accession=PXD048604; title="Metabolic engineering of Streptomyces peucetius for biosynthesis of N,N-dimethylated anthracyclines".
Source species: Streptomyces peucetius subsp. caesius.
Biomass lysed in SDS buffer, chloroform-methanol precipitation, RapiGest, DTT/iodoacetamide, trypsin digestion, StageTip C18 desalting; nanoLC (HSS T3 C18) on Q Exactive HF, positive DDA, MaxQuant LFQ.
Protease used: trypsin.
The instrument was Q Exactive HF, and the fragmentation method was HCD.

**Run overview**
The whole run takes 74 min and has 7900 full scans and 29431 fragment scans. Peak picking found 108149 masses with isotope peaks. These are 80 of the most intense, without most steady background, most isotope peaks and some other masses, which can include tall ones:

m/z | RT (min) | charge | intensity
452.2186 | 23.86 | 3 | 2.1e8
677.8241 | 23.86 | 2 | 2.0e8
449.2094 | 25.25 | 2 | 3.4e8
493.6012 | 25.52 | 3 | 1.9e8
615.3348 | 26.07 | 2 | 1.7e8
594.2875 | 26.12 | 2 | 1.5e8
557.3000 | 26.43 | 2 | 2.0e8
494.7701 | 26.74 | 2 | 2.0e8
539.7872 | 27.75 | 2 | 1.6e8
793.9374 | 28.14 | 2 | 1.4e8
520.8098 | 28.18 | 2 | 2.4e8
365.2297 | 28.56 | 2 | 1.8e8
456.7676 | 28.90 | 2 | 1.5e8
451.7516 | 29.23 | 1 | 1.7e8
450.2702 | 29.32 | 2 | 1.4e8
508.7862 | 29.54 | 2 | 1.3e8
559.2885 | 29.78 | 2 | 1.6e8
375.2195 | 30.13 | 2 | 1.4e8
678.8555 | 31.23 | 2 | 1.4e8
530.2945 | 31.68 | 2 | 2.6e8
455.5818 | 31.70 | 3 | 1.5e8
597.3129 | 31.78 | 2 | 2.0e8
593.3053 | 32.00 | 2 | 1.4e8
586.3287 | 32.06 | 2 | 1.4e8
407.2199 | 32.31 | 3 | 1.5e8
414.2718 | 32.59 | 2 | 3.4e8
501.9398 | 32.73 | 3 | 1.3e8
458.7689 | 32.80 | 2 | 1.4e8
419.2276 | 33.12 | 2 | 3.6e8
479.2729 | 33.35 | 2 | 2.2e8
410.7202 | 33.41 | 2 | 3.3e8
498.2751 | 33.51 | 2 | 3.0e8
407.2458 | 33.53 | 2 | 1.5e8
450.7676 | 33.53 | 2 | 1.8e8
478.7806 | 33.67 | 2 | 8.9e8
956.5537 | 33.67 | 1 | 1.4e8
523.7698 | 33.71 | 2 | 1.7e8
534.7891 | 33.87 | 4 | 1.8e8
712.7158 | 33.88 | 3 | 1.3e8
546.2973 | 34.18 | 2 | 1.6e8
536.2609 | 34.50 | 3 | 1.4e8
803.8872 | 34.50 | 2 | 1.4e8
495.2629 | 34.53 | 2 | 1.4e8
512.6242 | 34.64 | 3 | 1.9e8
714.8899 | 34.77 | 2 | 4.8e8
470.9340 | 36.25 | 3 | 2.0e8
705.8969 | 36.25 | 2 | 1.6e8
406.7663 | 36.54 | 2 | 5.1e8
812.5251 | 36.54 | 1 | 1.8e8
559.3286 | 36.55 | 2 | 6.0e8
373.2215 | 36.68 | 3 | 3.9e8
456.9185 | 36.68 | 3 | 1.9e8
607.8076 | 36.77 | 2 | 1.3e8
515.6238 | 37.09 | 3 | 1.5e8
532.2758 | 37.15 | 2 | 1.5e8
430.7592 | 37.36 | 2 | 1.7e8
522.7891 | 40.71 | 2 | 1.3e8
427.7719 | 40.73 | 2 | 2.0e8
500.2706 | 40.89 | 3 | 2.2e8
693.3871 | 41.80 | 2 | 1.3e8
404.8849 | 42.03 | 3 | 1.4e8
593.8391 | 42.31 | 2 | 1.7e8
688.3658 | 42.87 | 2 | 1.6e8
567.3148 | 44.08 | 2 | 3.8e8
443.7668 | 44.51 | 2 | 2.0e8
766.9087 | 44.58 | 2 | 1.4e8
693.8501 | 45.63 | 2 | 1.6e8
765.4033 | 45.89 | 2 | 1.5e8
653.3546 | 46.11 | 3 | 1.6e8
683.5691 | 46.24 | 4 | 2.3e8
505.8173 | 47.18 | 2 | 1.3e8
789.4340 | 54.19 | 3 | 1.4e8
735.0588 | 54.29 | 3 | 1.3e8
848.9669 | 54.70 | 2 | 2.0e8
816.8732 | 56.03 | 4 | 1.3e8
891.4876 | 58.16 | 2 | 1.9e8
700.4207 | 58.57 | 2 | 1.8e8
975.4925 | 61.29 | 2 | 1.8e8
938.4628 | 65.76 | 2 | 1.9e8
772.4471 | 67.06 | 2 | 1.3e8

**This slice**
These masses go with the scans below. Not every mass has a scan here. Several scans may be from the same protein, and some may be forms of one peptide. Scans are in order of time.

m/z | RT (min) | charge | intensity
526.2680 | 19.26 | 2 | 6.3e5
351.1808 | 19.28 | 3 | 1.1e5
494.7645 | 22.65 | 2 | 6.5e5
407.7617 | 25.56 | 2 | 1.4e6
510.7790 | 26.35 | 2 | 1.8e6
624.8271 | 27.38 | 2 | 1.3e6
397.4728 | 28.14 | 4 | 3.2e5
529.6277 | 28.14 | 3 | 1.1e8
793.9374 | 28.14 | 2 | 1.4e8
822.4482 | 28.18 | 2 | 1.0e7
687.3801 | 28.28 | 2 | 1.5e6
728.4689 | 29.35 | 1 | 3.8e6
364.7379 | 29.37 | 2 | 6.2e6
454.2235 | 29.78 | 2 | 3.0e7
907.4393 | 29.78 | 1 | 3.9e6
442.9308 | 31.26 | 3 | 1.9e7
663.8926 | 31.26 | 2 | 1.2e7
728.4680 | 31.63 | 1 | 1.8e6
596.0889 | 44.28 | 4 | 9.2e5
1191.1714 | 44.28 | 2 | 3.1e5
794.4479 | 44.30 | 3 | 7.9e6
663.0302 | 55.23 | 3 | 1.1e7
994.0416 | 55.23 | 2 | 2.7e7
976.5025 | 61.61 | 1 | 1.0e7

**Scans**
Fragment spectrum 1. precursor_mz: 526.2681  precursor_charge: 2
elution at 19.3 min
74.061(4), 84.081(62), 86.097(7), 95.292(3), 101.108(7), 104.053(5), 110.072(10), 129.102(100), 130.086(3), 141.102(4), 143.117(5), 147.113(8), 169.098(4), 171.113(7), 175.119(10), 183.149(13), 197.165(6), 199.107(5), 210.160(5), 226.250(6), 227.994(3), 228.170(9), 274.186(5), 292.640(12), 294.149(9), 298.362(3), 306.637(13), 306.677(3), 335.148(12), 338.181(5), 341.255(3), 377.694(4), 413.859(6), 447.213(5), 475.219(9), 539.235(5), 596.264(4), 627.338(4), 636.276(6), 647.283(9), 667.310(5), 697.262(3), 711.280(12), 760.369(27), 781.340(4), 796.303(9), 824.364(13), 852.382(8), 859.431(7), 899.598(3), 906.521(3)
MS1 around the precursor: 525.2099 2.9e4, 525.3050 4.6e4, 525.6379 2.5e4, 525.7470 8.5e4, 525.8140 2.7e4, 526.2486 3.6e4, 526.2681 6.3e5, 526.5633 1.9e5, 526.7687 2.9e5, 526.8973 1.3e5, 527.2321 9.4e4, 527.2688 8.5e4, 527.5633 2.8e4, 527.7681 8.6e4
Best candidate: KVIGDNMM[Oxidation]K [probable, 90%]; else KVIGDNM[Oxidation]MK [unlikely, 5%]
Too few site-determining ions to place the modification firmly.
Fragment assignments, assuming the first: 84.08 is imm K-NH3 | 86.10 is imm L/I | 101.11 is a(1) | 104.05 is imm M | 129.10 is y(1)-H2O | 130.09 is y(1)-NH3 | 147.11 is y(1) | 210.16 is b(2)-H2O | 228.17 is b(2) | 294.15 is y(2) | 341.26 is b(3) | 539.24 is y(4) | 627.34 is b(6) | 647.28 is y(6)-CH4SO | 711.28 is y(6) | 760.37 is y(7)-CH4SO | 824.36 is y(7) | 859.43 is y(8)-CH4SO

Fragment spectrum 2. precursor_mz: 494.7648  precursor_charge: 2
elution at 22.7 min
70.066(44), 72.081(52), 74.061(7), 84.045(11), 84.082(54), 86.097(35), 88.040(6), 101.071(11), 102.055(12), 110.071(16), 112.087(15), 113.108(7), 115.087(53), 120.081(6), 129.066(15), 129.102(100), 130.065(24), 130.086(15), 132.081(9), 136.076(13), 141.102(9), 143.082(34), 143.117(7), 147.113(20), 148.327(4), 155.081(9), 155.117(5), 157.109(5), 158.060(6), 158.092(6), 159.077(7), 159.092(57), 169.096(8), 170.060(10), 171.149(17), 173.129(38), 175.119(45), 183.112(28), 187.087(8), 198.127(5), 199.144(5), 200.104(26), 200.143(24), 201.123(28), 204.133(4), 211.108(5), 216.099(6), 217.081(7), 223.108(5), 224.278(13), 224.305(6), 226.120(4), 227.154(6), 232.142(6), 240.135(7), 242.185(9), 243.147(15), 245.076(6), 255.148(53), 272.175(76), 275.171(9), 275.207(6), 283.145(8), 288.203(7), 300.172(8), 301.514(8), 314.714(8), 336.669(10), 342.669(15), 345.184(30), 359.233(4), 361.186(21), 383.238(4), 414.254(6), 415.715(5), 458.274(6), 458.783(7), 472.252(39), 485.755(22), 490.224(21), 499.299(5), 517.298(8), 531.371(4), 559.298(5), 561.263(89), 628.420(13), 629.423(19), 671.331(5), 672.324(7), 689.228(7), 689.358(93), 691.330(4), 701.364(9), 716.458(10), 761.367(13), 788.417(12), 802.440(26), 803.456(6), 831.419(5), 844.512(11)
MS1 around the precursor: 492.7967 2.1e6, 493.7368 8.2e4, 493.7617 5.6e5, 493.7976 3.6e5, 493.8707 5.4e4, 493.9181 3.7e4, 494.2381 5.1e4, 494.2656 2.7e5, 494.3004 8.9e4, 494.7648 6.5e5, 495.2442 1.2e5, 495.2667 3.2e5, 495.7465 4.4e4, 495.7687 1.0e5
Best candidate: WLKAEGER [confident, 99%]
Fragment assignments: 84.05 is imm E-H2O | 84.08 is imm K-NH3 | 86.10 is imm L/I | 102.06 is imm E | 112.09 is imm R-NH3 | 157.11 is y(1)-H2O | 158.09 is y(1)-NH3 | 159.09 is imm W | 175.12 is y(1) | 272.18 is a(2) | 300.17 is b(2) | 336.67 is y(6)-NH3^2+ | 345.18 is y(6)^2+ | 361.19 is y(3) | 485.76 is precursor-H2O^2+ | 490.22 is y(4) | 499.30 is b(4) | 561.26 is y(5) | 672.32 is y(6)-NH3 | 689.36 is y(6) | 802.44 is y(7)

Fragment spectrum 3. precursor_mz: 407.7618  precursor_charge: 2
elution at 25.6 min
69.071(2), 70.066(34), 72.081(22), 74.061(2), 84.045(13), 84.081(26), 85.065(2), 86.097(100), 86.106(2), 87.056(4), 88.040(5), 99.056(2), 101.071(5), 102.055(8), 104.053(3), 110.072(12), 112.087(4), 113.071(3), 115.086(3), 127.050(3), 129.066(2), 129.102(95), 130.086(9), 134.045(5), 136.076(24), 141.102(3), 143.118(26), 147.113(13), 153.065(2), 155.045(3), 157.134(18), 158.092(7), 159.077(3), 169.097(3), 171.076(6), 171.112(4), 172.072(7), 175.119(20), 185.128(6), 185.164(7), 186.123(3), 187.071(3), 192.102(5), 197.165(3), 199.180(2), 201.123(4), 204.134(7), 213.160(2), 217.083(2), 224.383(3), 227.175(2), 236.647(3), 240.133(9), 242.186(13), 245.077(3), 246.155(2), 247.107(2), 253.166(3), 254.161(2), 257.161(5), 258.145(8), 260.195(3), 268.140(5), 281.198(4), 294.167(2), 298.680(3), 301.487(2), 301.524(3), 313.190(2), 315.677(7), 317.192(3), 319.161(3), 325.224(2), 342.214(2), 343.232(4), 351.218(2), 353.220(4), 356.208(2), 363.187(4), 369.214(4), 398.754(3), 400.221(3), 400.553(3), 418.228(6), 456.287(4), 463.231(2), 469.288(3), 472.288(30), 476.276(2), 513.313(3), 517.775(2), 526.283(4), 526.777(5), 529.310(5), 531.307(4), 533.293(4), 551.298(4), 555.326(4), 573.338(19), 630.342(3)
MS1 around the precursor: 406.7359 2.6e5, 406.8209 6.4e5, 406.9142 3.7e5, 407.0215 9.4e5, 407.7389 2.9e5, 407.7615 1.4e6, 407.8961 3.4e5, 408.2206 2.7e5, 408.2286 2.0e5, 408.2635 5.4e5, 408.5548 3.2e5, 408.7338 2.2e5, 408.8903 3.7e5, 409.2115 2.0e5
Best candidate: no peptide assigned

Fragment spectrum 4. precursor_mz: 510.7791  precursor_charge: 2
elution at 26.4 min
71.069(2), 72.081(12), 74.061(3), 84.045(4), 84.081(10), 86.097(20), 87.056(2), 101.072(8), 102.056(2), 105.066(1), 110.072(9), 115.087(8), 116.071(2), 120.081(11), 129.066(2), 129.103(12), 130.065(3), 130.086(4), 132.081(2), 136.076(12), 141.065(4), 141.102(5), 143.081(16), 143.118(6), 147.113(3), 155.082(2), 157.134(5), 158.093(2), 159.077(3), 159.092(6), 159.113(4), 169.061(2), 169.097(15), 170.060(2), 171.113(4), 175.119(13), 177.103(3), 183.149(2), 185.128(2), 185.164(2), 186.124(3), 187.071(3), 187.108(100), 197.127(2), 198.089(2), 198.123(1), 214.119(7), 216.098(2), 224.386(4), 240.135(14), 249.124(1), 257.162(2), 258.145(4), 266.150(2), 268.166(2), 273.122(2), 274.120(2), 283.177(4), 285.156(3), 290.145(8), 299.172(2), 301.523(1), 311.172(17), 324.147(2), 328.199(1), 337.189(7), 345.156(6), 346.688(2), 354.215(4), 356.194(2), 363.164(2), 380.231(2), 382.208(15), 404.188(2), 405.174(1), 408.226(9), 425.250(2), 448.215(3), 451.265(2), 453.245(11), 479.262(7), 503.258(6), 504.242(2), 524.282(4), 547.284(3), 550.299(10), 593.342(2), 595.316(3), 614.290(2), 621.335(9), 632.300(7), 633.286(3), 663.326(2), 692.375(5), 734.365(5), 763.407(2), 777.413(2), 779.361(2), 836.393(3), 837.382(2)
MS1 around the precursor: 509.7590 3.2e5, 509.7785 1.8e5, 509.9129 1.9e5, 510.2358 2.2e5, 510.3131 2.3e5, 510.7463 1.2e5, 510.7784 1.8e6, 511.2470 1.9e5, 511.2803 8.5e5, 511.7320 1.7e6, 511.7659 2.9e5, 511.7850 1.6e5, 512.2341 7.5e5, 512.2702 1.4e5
Best candidate: AAAPAPAAAAAPA [confident, 99%]
Fragment assignments: 115.09 is a(2) | 143.08 is b(2) | 169.10 is y(2)-H2O | 186.12 is a(3) | 187.11 is y(2) | 214.12 is b(3) | 240.14 is y(3)-H2O | 258.15 is y(3) | 266.15 is internal PAP | 283.18 is a(4) | 285.16 is internal AAAA | 311.17 is b(4) | 337.19 is internal APAP | 354.22 is a(5) | 382.21 is b(5) | 408.23 is internal PAPAA | 451.27 is a(6) | 453.25 is internal PAAAAA | 479.26 is b(6) | 550.30 is b(7) | 593.34 is a(8) | 621.34 is b(8) | 692.38 is b(9) | 763.41 is b(10)

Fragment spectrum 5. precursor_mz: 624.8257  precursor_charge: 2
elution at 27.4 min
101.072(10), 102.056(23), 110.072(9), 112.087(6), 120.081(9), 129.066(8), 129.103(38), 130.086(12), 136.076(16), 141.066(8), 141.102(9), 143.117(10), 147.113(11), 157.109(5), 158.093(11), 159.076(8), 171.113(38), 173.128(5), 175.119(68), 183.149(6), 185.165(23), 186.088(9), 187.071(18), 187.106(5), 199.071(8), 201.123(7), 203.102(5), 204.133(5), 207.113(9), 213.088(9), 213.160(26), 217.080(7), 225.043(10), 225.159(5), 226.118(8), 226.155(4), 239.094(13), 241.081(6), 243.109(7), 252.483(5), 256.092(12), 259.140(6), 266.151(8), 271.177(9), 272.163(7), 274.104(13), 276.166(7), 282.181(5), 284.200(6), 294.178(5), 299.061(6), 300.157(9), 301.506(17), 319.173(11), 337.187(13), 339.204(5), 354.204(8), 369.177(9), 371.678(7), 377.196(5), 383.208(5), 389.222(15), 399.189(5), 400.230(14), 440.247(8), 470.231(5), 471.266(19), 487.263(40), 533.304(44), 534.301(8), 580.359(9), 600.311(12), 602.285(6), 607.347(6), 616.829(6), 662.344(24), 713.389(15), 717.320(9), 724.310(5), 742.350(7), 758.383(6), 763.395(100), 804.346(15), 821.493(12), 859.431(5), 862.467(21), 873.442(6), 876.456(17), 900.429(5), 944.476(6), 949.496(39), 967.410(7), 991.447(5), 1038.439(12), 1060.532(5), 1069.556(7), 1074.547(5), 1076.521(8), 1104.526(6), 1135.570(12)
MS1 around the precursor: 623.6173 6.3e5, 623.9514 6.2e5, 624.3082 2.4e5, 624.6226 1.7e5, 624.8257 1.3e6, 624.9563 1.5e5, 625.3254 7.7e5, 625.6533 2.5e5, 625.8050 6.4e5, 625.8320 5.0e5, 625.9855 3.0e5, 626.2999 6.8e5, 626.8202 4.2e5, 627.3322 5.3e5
Best candidate: LGESVTEGTVTR [confident, 99%]
Fragment assignments: 102.06 is imm E | 112.09 is imm R-NH3 | 143.12 is a(2) | 157.11 is y(1)-H2O | 158.09 is y(1)-NH3 | 171.11 is b(2) | 175.12 is y(1) | 256.09 is internal GES-H2O | 259.14 is y(2)-NH3 | 272.16 is a(3) | 274.10 is internal GES | 276.17 is y(2) | 300.16 is b(3) | 369.18 is b(4)-H2O | 533.30 is y(5) | 662.34 is y(6) | 763.40 is y(7) | 862.47 is y(8) | 949.50 is y(9) | 1060.53 is y(10)-H2O | 1135.57 is y(11)

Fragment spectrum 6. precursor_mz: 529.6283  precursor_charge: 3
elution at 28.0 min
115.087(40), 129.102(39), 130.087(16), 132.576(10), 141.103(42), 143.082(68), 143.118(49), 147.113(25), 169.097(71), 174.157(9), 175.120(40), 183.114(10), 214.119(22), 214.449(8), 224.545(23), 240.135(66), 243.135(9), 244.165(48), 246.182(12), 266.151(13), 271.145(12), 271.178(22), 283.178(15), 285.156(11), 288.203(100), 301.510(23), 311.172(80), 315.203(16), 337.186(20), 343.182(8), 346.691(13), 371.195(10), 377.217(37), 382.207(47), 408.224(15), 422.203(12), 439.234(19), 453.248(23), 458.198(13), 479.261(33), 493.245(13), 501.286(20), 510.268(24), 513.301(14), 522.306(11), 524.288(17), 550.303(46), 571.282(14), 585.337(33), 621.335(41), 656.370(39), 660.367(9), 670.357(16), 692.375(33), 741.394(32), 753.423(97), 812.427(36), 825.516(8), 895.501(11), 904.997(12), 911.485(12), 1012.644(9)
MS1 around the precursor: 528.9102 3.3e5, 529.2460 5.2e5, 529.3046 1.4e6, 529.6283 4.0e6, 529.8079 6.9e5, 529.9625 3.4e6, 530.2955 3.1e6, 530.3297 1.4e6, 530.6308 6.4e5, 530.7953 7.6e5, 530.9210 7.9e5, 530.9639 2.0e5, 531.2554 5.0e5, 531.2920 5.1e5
Relative to scan 4, this peptide measures about 566.32 Da heavier. The peaks in common include that scan's b(2), b(3), b(4), b(5), b(6), b(7), b(8) and b(9). Moved by the same mass: that scan's y(2) to 753.42 (y(8) here).
Best candidate: AAAPAPAAAAAPAAAQAPK [confident, 99%]
Fragment assignments: 115.09 is a(2) | 129.10 is y(1)-H2O | 130.09 is y(1)-NH3 | 141.10 is internal AP-CO | 143.08 is b(2) | 147.11 is y(1) | 169.10 is internal AP | 214.12 is b(3) | 240.14 is internal AAP | 244.17 is y(2) | 266.15 is internal PAP | 283.18 is a(4) | 285.16 is internal AAAA | 311.17 is b(4) | 315.20 is y(3) | 337.19 is internal APAP | 377.22 is y(8)^2+ | 382.21 is b(5) | 408.22 is internal PAPAA | 439.23 is internal PAAAQ | 453.25 is internal PAAAAA | 479.26 is b(6) | 510.27 is internal PAAAQA | 522.31 is a(7) | 550.30 is b(7) | 585.34 is y(6) | 621.34 is b(8) | 656.37 is y(7) | 692.38 is b(9) | 753.42 is y(8) | 895.50 is y(10)

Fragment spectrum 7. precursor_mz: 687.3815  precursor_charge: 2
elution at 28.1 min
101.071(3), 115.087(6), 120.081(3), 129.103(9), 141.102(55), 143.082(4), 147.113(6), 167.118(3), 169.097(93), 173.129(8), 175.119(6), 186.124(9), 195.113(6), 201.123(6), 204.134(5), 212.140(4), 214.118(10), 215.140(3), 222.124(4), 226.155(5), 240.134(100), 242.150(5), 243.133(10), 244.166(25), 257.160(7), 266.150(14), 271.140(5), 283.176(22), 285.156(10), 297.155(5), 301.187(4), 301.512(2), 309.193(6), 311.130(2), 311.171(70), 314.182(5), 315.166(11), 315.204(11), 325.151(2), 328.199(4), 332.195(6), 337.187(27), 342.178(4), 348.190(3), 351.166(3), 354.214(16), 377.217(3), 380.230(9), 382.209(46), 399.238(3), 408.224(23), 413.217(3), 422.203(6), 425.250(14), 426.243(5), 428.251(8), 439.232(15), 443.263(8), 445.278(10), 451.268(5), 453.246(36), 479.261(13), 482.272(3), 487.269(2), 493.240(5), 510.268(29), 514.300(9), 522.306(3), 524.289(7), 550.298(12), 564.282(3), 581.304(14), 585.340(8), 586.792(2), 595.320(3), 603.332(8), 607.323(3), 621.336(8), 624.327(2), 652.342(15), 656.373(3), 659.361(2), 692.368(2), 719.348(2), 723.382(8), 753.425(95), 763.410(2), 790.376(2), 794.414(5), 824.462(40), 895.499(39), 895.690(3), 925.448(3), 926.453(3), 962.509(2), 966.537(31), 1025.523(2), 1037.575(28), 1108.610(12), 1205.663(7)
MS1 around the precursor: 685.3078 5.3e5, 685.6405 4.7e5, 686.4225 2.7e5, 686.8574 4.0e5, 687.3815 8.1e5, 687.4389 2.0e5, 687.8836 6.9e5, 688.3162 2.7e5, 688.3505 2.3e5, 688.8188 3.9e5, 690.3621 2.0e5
Against scan 6, the neutral mass is about 213.11 Da lighter. Recurring here: scan 6's y(1), y(2), y(3), y(6), y(7), y(8), y(8)^2+ and y(10). Shifted by that mass: scan 6's b(5) to 169.10 (b(2) here), b(6) to 266.15 (b(3) here), b(7) to 337.19 (b(4) here), b(8) to 408.22 (b(5) here), b(9) to 479.26 (b(6) here).
Best candidate: PAPAAAAAPAAAQAPK [confident, 99%]
Fragment assignments: 101.07 is imm Q | 115.09 is internal AA-CO | 129.10 is y(1)-H2O | 141.10 is a(2) | 143.08 is internal AA | 147.11 is y(1) | 169.10 is b(2) | 214.12 is internal AAA | 226.16 is y(2)-H2O | 240.13 is internal APA | 244.17 is y(2) | 266.15 is b(3) | 271.14 is internal AAQ | 285.16 is internal AAAA | 297.16 is internal QAP | 309.19 is a(4) | 311.17 is internal APAA | 315.20 is y(3) | 337.19 is b(4) | 342.18 is internal AAAQ | 377.22 is y(8)^2+ | 380.23 is a(5) | 382.21 is internal PAAAA | 408.22 is b(5) | 425.25 is y(4)-H2O | 439.23 is internal PAAAQ | 443.26 is y(4) | 451.27 is a(6) | 453.25 is internal PAAAAA | 479.26 is b(6) | 510.27 is internal PAAAQA | 514.30 is y(5) | 522.31 is a(7) | 550.30 is b(7) | 585.34 is y(6) | 603.33 is y(14)^2+ | 621.34 is b(8) | 656.37 is y(7) | 753.43 is y(8) | 824.46 is y(9) | 895.50 is y(10) | 966.54 is y(11) | 1037.58 is y(12) | 1108.61 is y(13) | 1205.66 is y(14)

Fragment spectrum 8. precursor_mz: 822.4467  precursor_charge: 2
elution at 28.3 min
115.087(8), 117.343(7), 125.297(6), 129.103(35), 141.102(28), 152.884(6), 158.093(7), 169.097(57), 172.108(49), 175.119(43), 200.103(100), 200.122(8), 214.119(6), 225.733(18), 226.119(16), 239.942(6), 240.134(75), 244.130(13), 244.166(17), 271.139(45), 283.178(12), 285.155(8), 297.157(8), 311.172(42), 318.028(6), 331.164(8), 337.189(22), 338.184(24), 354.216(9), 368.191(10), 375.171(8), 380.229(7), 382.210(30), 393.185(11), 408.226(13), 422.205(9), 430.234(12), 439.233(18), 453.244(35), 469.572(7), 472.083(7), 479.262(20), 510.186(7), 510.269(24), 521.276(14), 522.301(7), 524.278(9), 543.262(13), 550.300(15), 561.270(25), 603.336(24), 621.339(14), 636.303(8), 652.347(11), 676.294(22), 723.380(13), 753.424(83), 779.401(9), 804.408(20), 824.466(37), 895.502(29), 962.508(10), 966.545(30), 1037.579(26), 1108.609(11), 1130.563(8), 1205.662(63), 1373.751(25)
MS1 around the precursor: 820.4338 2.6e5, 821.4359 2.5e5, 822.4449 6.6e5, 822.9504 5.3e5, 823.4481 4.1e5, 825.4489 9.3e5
Compared with scan 6, the neutral mass is about 57.02 Da heavier. The peaks in common include that scan's y(2), y(8) and y(10). Shifted by that mass: scan 6's b(2) to 200.10, b(3) to 271.14, b(4) to 368.19, b(5) to 439.23.
Best candidate: [Carbamidomethyl]-AAAPAPAAAAAPAAAQAPK [likely, 70%]
Fragment assignments: 129.10 is y(1)-H2O | 172.11 is a(2) | 200.10 is b(2) | 214.12 is internal AAA | 240.13 is internal AAP | 244.17 is y(2) | 271.14 is b(3) | 285.16 is internal AAAA | 297.16 is internal QAP | 311.17 is internal AAPA | 337.19 is internal APAP | 368.19 is b(4) | 382.21 is internal PAAAA | 408.23 is internal PAPAA | 439.23 is b(5) | 453.24 is internal PAAAAA | 479.26 is internal PAPAAA | 510.27 is internal PAAAQA | 603.34 is y(14)^2+ | 753.42 is y(8) | 824.47 is y(9) | 895.50 is y(10) | 966.55 is y(11) | 1037.58 is y(12) | 1108.61 is y(13) | 1205.66 is y(14) | 1373.75 is y(16)

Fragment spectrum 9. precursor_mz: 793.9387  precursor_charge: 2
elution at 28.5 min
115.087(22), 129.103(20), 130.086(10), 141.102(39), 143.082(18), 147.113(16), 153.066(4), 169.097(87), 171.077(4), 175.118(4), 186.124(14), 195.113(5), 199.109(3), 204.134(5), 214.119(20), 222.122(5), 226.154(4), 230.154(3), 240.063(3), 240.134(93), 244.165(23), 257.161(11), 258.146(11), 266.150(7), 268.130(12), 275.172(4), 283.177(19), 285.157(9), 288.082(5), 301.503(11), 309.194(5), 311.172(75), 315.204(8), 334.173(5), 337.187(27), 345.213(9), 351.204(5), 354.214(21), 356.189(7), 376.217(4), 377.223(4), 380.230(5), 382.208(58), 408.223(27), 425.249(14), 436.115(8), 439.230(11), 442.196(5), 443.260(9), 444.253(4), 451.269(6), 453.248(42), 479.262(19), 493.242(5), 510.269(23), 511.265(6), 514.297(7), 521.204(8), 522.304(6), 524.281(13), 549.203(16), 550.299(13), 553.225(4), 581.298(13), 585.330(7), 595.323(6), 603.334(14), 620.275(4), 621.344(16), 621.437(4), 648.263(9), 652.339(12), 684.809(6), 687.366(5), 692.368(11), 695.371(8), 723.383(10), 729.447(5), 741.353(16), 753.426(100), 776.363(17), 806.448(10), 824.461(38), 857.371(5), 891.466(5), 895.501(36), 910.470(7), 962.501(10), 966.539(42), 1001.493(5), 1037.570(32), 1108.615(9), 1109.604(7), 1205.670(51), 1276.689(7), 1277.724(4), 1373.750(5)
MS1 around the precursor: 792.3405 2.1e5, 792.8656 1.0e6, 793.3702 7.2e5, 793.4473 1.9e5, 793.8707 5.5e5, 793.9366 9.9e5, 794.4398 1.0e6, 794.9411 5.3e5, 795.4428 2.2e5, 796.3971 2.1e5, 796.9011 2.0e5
The same neutral mass as scan 6, at another charge. The peaks in common include scan 6's b(8), b(9), y(1), y(2), y(3), y(6), y(8) and y(10).
Best candidate: AAAPAPAAAAAPAAAQAPK [confident, 99%]
Fragment assignments: 115.09 is a(2) | 129.10 is y(1)-H2O | 130.09 is y(1)-NH3 | 141.10 is internal AP-CO | 143.08 is b(2) | 147.11 is y(1) | 169.10 is internal AP | 186.12 is a(3) | 214.12 is b(3) | 226.15 is y(2)-H2O | 240.13 is internal AAP | 244.17 is y(2) | 266.15 is internal PAP | 283.18 is a(4) | 285.16 is internal AAAA | 311.17 is b(4) | 315.20 is y(3) | 337.19 is internal APAP | 354.21 is a(5) | 382.21 is b(5) | 408.22 is internal PAPAA | 425.25 is y(4)-H2O | 439.23 is internal PAAAQ | 443.26 is y(4) | 451.27 is a(6) | 453.25 is internal PAAAAA | 479.26 is b(6) | 510.27 is internal PAAAQA | 514.30 is y(5) | 522.30 is a(7) | 550.30 is b(7) | 585.33 is y(6) | 603.33 is y(14)^2+ | 621.34 is b(8) | 692.37 is b(9) | 753.43 is y(8) | 824.46 is y(9) | 895.50 is y(10) | 966.54 is y(11) | 1037.57 is y(12) | 1108.62 is y(13) | 1205.67 is y(14) | 1276.69 is y(15) | 1373.75 is y(16)

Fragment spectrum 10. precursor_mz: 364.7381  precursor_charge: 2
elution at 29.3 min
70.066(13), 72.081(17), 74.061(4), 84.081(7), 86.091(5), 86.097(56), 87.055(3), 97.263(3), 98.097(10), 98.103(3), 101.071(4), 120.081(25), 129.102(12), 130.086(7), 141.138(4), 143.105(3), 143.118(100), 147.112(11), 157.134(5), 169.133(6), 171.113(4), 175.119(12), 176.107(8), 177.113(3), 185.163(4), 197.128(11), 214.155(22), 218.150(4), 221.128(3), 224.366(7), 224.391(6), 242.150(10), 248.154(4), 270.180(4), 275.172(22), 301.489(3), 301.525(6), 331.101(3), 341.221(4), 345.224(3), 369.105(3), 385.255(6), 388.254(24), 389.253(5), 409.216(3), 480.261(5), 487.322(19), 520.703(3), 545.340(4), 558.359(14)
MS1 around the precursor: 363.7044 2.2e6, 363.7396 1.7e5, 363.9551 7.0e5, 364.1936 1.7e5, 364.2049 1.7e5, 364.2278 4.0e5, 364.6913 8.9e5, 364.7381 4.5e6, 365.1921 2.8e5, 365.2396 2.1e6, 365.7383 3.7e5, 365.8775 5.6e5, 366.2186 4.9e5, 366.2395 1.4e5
Best candidate: [Carbamidomethyl]-LAVIGAK [probable, 85%]
Fragment assignments: 72.08 is imm V | 84.08 is imm K-NH3 | 86.10 is imm L/I | 129.10 is y(1)-H2O | 130.09 is y(1)-NH3 | 143.12 is a(1) | 147.11 is y(1) | 171.11 is b(1) | 214.16 is a(2) | 218.15 is y(2) | 242.15 is b(2) | 270.18 is internal VIG | 275.17 is y(3) | 341.22 is b(3) | 388.25 is y(4) | 487.32 is y(5) | 558.36 is y(6)

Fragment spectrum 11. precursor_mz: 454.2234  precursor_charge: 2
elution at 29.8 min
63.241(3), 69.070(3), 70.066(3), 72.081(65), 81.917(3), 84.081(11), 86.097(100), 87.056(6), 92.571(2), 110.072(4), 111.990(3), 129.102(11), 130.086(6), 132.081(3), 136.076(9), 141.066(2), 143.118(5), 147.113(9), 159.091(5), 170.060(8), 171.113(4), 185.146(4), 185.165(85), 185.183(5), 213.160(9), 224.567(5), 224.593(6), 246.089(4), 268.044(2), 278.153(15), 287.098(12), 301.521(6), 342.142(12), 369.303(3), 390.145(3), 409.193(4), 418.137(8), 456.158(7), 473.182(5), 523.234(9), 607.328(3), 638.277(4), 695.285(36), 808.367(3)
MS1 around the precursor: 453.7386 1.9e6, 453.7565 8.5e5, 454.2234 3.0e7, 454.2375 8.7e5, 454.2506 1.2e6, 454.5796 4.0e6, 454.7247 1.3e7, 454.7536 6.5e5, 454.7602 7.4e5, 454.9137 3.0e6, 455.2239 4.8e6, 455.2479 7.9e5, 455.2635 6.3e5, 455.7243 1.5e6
Best candidate: VIGDNMMK [confident, 99%]
Fragment assignments: 72.08 is imm V | 84.08 is imm K-NH3 | 86.10 is imm L/I | 87.06 is imm N | 129.10 is y(1)-H2O | 130.09 is y(1)-NH3 | 143.12 is internal IG-CO | 147.11 is y(1) | 171.11 is internal IG | 185.17 is a(2) | 213.16 is b(2) | 246.09 is internal NM | 278.15 is y(2) | 287.10 is internal GDN | 409.19 is y(3) | 418.14 is internal GDNM | 523.23 is y(4) | 695.29 is y(6) | 808.37 is y(7)

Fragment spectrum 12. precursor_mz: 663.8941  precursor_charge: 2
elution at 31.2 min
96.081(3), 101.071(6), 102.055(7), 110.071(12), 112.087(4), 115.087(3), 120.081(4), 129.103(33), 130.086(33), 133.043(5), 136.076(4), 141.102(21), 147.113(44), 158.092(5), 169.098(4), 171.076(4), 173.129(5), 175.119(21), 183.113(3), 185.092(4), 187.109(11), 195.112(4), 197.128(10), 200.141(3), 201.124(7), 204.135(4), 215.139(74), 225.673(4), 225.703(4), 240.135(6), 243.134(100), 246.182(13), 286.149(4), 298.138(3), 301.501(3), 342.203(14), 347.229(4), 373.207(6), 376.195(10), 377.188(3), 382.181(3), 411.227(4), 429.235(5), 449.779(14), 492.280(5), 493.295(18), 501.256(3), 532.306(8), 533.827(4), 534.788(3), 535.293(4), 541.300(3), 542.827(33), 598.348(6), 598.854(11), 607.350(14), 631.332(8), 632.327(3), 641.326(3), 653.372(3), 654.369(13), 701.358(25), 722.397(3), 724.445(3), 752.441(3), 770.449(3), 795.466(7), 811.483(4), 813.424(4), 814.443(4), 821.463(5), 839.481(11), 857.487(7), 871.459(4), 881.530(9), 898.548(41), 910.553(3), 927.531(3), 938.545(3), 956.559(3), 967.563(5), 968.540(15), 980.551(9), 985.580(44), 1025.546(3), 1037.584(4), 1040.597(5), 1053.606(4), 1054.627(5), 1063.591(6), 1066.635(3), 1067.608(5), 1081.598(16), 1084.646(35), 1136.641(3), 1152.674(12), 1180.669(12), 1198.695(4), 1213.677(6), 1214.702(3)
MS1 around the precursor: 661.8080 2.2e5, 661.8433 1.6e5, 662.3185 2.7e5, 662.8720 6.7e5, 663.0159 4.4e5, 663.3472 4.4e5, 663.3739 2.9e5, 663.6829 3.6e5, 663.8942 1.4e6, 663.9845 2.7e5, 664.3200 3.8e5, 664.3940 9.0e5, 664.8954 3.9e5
Best candidate: LEVSPLRGQTVK [confident, 99%]
Fragment assignments: 101.07 is imm Q | 102.06 is imm E | 112.09 is imm R-NH3 | 129.10 is y(1)-H2O | 130.09 is y(1)-NH3 | 147.11 is y(1) | 169.10 is internal VS-H2O | 173.13 is internal TV-CO | 183.11 is internal TV-H2O | 185.09 is internal SP | 187.11 is internal VS | 201.12 is internal TV | 215.14 is a(2) | 243.13 is b(2) | 246.18 is y(2) | 342.20 is b(3) | 347.23 is y(3) | 411.23 is b(4)-H2O | 429.24 is b(4) | 449.78 is y(8)^2+ | 493.30 is y(9)^2+ | 532.31 is y(5) | 533.83 is y(10)-H2O^2+ | 541.30 is b(10)^2+ | 542.83 is y(10)^2+ | 598.35 is y(11)-H2O^2+ | 607.35 is y(11)^2+ | 653.37 is internal PLRGQT | 795.47 is b(7) | 881.53 is y(8)-NH3 | 898.55 is y(8) | 967.56 is y(9)-H2O | 980.55 is b(9) | 985.58 is y(9) | 1053.61 is a(10) | 1063.59 is b(10)-H2O | 1066.64 is y(10)-H2O | 1081.60 is b(10) | 1084.65 is y(10) | 1152.67 is a(11) | 1180.67 is b(11)

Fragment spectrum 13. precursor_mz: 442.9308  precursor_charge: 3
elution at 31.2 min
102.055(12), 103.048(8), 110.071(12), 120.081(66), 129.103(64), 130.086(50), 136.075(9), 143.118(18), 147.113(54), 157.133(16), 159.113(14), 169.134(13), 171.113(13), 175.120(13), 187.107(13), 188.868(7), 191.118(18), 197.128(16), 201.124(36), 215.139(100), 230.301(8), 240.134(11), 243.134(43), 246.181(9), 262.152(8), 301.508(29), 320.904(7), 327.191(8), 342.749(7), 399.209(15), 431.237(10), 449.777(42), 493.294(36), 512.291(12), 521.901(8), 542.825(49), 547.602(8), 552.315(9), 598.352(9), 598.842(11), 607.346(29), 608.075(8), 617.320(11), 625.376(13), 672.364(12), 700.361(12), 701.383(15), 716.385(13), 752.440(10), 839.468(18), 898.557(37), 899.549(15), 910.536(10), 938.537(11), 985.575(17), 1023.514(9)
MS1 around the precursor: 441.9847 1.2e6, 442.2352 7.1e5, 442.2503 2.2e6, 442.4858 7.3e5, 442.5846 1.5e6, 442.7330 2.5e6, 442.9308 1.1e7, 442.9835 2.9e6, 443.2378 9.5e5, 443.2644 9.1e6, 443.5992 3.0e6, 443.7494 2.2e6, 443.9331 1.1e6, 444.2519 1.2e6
Same neutral mass as scan 12, in a different charge state and at about the same time. Recurring here: scan 12's y(1), y(2), y(8), y(8)^2+, y(9), y(9)^2+, y(10)^2+ and y(11)^2+.
Best candidate: LEVSPLRGQTVK [confident, 99%]
Fragment assignments: 102.06 is imm E | 129.10 is y(1)-H2O | 130.09 is y(1)-NH3 | 147.11 is y(1) | 159.11 is internal VS-CO | 187.11 is internal VS | 201.12 is internal TV | 215.14 is a(2) | 243.13 is b(2) | 246.18 is y(2) | 449.78 is y(8)^2+ | 493.29 is y(9)^2+ | 542.83 is y(10)^2+ | 598.35 is y(11)-H2O^2+ | 598.84 is y(11)-NH3^2+ | 607.35 is y(11)^2+ | 898.56 is y(8) | 985.58 is y(9)

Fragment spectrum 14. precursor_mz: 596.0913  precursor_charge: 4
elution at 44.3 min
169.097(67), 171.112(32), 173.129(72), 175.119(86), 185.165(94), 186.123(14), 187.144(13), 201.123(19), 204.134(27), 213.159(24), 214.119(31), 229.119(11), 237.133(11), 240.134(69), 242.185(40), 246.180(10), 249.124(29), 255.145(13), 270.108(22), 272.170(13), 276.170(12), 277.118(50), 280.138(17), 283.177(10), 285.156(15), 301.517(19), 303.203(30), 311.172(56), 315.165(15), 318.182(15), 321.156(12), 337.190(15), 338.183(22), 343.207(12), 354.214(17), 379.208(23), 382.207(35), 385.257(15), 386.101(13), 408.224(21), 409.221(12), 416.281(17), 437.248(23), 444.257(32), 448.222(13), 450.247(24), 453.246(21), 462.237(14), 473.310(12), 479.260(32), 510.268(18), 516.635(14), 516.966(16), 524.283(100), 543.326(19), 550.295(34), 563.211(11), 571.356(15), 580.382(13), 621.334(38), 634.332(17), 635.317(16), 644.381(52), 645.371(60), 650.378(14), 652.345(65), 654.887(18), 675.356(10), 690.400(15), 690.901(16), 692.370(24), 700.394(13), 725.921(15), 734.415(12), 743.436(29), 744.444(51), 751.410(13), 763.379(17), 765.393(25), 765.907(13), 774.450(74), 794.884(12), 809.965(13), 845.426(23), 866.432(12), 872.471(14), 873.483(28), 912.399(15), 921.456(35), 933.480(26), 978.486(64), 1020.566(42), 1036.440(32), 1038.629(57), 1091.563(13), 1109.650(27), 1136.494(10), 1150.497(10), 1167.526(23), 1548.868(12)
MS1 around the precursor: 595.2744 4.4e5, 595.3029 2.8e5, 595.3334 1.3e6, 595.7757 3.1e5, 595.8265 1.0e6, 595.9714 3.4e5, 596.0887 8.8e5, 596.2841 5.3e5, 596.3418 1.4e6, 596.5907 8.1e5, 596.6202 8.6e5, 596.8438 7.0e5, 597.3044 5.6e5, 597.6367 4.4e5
Relative to scan 6, the neutral mass is about 794.47 Da heavier. Shared peaks include scan 6's b(3), b(4), b(5), b(6), b(7), b(8) and b(9). Moved by the same mass, divided by the ion's charge: scan 6's y(2) to 1038.63 (y(9) here), y(8)^2+ to 774.45 (y(15)^2+ here).
Best candidate: AAAPAPAAAAAPAAAQAPKLEVSPLR [confident, 98%]
Fragment assignments: 175.12 is y(1) | 186.12 is a(3) | 214.12 is b(3) | 240.13 is internal AAP | 283.18 is a(4) | 285.16 is internal AAAA | 311.17 is b(4) | 354.21 is a(5) | 382.21 is b(5) | 385.26 is y(3) | 408.22 is internal PAPAA | 453.25 is internal PAAAAA | 479.26 is b(6) | 510.27 is internal PAAAQA | 516.64 is y(15)^3+ | 516.97 is y(15)^3+ M+1 | 550.30 is b(7) | 571.36 is y(5) | 621.33 is b(8) | 654.89 is y(12)^2+ | 690.40 is y(13)^2+ | 690.90 is y(13)^2+ M+1 | 692.37 is b(9) | 700.39 is y(6) | 725.92 is y(14)^2+ | 774.45 is y(15)^2+ | 809.97 is y(16)^2+ | 1038.63 is y(9) | 1109.65 is y(10)

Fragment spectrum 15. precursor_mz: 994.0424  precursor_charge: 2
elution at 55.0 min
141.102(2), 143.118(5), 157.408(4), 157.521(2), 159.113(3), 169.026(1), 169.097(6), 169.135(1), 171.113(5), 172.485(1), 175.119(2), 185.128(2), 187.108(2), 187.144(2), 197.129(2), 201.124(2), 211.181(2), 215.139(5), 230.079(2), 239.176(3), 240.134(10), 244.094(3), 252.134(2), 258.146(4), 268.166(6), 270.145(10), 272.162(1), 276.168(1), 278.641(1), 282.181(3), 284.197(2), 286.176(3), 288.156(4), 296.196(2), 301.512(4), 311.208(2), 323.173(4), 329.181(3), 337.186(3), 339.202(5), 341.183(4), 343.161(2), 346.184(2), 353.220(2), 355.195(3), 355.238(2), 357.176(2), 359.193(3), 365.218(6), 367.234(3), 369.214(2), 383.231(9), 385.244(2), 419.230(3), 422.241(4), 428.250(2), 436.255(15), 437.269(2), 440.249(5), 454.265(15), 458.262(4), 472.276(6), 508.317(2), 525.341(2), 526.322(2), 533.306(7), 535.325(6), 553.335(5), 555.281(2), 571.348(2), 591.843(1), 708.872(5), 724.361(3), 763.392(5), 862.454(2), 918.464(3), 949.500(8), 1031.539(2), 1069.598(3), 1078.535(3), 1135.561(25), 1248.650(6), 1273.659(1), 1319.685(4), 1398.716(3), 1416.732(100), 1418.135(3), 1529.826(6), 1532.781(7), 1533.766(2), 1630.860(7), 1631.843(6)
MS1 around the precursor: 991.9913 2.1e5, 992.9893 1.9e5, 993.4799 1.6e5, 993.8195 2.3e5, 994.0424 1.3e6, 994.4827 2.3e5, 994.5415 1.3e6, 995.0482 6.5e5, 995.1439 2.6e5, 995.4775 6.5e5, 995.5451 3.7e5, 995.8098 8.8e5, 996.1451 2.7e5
Compared with scan 5, the neutral mass is about 738.43 Da heavier. Shared peaks include that scan's y(1), y(2), y(5), y(7), y(8), y(9) and y(11).
Best candidate: AVSVTLPALGESVTEGTVTR [confident, 99%]
Fragment assignments: 141.10 is internal PA-CO | 143.12 is a(2) | 159.11 is internal VS-CO | 169.10 is internal PA | 171.11 is b(2) | 175.12 is y(1) | 185.13 is internal AL | 187.11 is internal VS | 187.14 is internal TL-CO | 197.13 is internal TL-H2O | 201.12 is internal VT | 215.14 is internal TL | 240.13 is b(3)-H2O | 258.15 is b(3) | 268.17 is internal VSV-H2O | 270.15 is internal SVT-H2O | 276.17 is y(2) | 282.18 is internal LPA | 286.18 is internal VSV | 288.16 is internal SVT | 339.20 is b(4)-H2O | 359.19 is internal GTVT | 383.23 is internal TLPA | 440.25 is b(5)-H2O | 458.26 is b(5) | 533.31 is y(5) | 553.34 is b(6)-H2O | 555.28 is internal PALGES | 571.35 is b(6) | 708.87 is y(14)^2+ | 763.39 is y(7) | 862.45 is y(8) | 949.50 is y(9) | 1078.54 is y(10) | 1135.56 is y(11) | 1248.65 is y(12) | 1319.69 is y(13) | 1398.72 is y(14)-H2O | 1416.73 is y(14) | 1529.83 is y(15) | 1630.86 is y(16)

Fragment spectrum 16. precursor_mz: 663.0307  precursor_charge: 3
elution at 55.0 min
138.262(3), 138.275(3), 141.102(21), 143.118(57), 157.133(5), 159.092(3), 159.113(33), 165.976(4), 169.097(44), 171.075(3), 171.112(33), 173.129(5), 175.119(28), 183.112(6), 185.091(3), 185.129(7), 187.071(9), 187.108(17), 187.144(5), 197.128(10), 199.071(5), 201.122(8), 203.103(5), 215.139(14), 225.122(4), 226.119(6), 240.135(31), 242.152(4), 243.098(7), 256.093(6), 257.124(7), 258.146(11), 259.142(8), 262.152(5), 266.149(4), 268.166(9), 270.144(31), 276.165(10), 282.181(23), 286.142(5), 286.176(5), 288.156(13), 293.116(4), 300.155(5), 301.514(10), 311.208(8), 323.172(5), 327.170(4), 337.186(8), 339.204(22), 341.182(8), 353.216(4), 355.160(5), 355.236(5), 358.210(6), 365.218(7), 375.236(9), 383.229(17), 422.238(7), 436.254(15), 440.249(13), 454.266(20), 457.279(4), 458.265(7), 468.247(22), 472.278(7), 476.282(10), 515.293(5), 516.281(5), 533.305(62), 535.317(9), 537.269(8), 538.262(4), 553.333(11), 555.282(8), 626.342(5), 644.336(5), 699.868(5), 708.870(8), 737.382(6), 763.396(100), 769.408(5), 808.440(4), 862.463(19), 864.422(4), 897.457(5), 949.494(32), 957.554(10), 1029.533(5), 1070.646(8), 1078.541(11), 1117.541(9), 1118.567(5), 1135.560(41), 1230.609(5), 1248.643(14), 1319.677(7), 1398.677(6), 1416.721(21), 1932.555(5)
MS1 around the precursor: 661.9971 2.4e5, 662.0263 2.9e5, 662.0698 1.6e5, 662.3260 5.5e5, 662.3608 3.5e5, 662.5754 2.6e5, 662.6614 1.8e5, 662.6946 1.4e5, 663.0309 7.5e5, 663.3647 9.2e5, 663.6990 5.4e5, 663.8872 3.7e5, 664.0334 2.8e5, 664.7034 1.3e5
The same neutral mass as scan 15, in a different charge state and at about the same time. Recurring here: that scan's y(8), y(9), y(10), y(11), y(12), y(13), y(14) and y(14)^2+.
Best candidate: AVSVTLPALGESVTEGTVTR [confident, 99%]
Fragment assignments: 141.10 is internal PA-CO | 143.12 is a(2) | 157.13 is internal AL-CO | 159.11 is internal VS-CO | 169.10 is internal PA | 171.11 is b(2) | 173.13 is internal VT-CO | 175.12 is y(1) | 183.11 is internal VT-H2O | 185.13 is internal AL | 187.07 is internal GE | 187.11 is internal VS | 187.14 is internal TL-CO | 197.13 is internal TL-H2O | 201.12 is internal VT | 215.14 is internal TL | 240.14 is b(3)-H2O | 242.15 is internal ALG | 258.15 is b(3) | 259.14 is y(2)-NH3 | 268.17 is internal VSV-H2O | 270.14 is internal SVT-H2O | 276.17 is y(2) | 282.18 is internal LPA | 286.18 is internal VSV | 288.16 is internal SVT | 300.16 is internal LGE | 339.20 is b(4)-H2O | 358.21 is y(3)-NH3 | 375.24 is y(3) | 383.23 is internal TLPA | 440.25 is b(5)-H2O | 458.27 is b(5) | 468.25 is internal PALGE | 476.28 is y(4) | 515.29 is y(5)-H2O | 516.28 is y(5)-NH3 | 533.31 is y(5) | 553.33 is b(6)-H2O | 555.28 is internal PALGES | 644.34 is y(6)-H2O | 699.87 is y(14)-H2O^2+ | 708.87 is y(14)^2+ | 763.40 is y(7) | 862.46 is y(8) | 949.49 is y(9) | 1078.54 is y(10) | 1117.54 is y(11)-H2O | 1135.56 is y(11) | 1248.64 is y(12) | 1319.68 is y(13) | 1416.72 is y(14)

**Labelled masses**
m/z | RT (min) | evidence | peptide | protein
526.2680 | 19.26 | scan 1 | KVIGDNMM[Oxidation]K (site uncertain) | sucB
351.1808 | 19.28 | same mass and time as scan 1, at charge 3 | KVIGDNMM[Oxidation]K (site uncertain) | sucB
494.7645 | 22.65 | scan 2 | WLKAEGER | sucB
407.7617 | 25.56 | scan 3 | unlabelled | -
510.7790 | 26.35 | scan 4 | AAAPAPAAAAAPA | sucB
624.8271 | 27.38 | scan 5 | LGESVTEGTVTR | sucB
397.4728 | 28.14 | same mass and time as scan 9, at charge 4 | AAAPAPAAAAAPAAAQAPK | sucB
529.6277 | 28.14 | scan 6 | AAAPAPAAAAAPAAAQAPK | sucB
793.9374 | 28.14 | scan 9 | AAAPAPAAAAAPAAAQAPK | sucB
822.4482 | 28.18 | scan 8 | [Carbamidomethyl]-AAAPAPAAAAAPAAAQAPK (uncertain) | sucB, if the peptide is right
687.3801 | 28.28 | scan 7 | PAPAAAAAPAAAQAPK | sucB
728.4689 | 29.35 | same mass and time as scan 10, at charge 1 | [Carbamidomethyl]-LAVIGAK | sucB
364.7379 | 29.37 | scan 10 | [Carbamidomethyl]-LAVIGAK | sucB
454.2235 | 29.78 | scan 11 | VIGDNMMK | sucB
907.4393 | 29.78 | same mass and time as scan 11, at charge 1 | VIGDNMMK | sucB
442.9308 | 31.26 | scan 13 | LEVSPLRGQTVK | sucB
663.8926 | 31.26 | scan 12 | LEVSPLRGQTVK | sucB
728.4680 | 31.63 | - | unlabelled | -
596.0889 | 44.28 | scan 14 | AAAPAPAAAAAPAAAQAPKLEVSPLR | sucB
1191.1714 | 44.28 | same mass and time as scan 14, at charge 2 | AAAPAPAAAAAPAAAQAPKLEVSPLR | sucB
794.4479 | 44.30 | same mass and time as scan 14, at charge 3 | AAAPAPAAAAAPAAAQAPKLEVSPLR | sucB
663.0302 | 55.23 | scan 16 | AVSVTLPALGESVTEGTVTR | sucB
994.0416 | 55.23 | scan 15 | AVSVTLPALGESVTEGTVTR | sucB
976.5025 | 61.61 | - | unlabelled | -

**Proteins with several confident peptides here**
- Scans 1, 2, 4, 5, 6, 7, 9, 10, 11, 12, 13, 14, 15 and 16: 11 peptides of Dihydrolipoamide acetyltransferase component of pyruvate dehydrogenase complex (sucB, A0ABY6I6W8). These scans cover residues 2-29, 210-216, 344-374 and 380-388 of its 607 residues. Scan 8 may belong here too.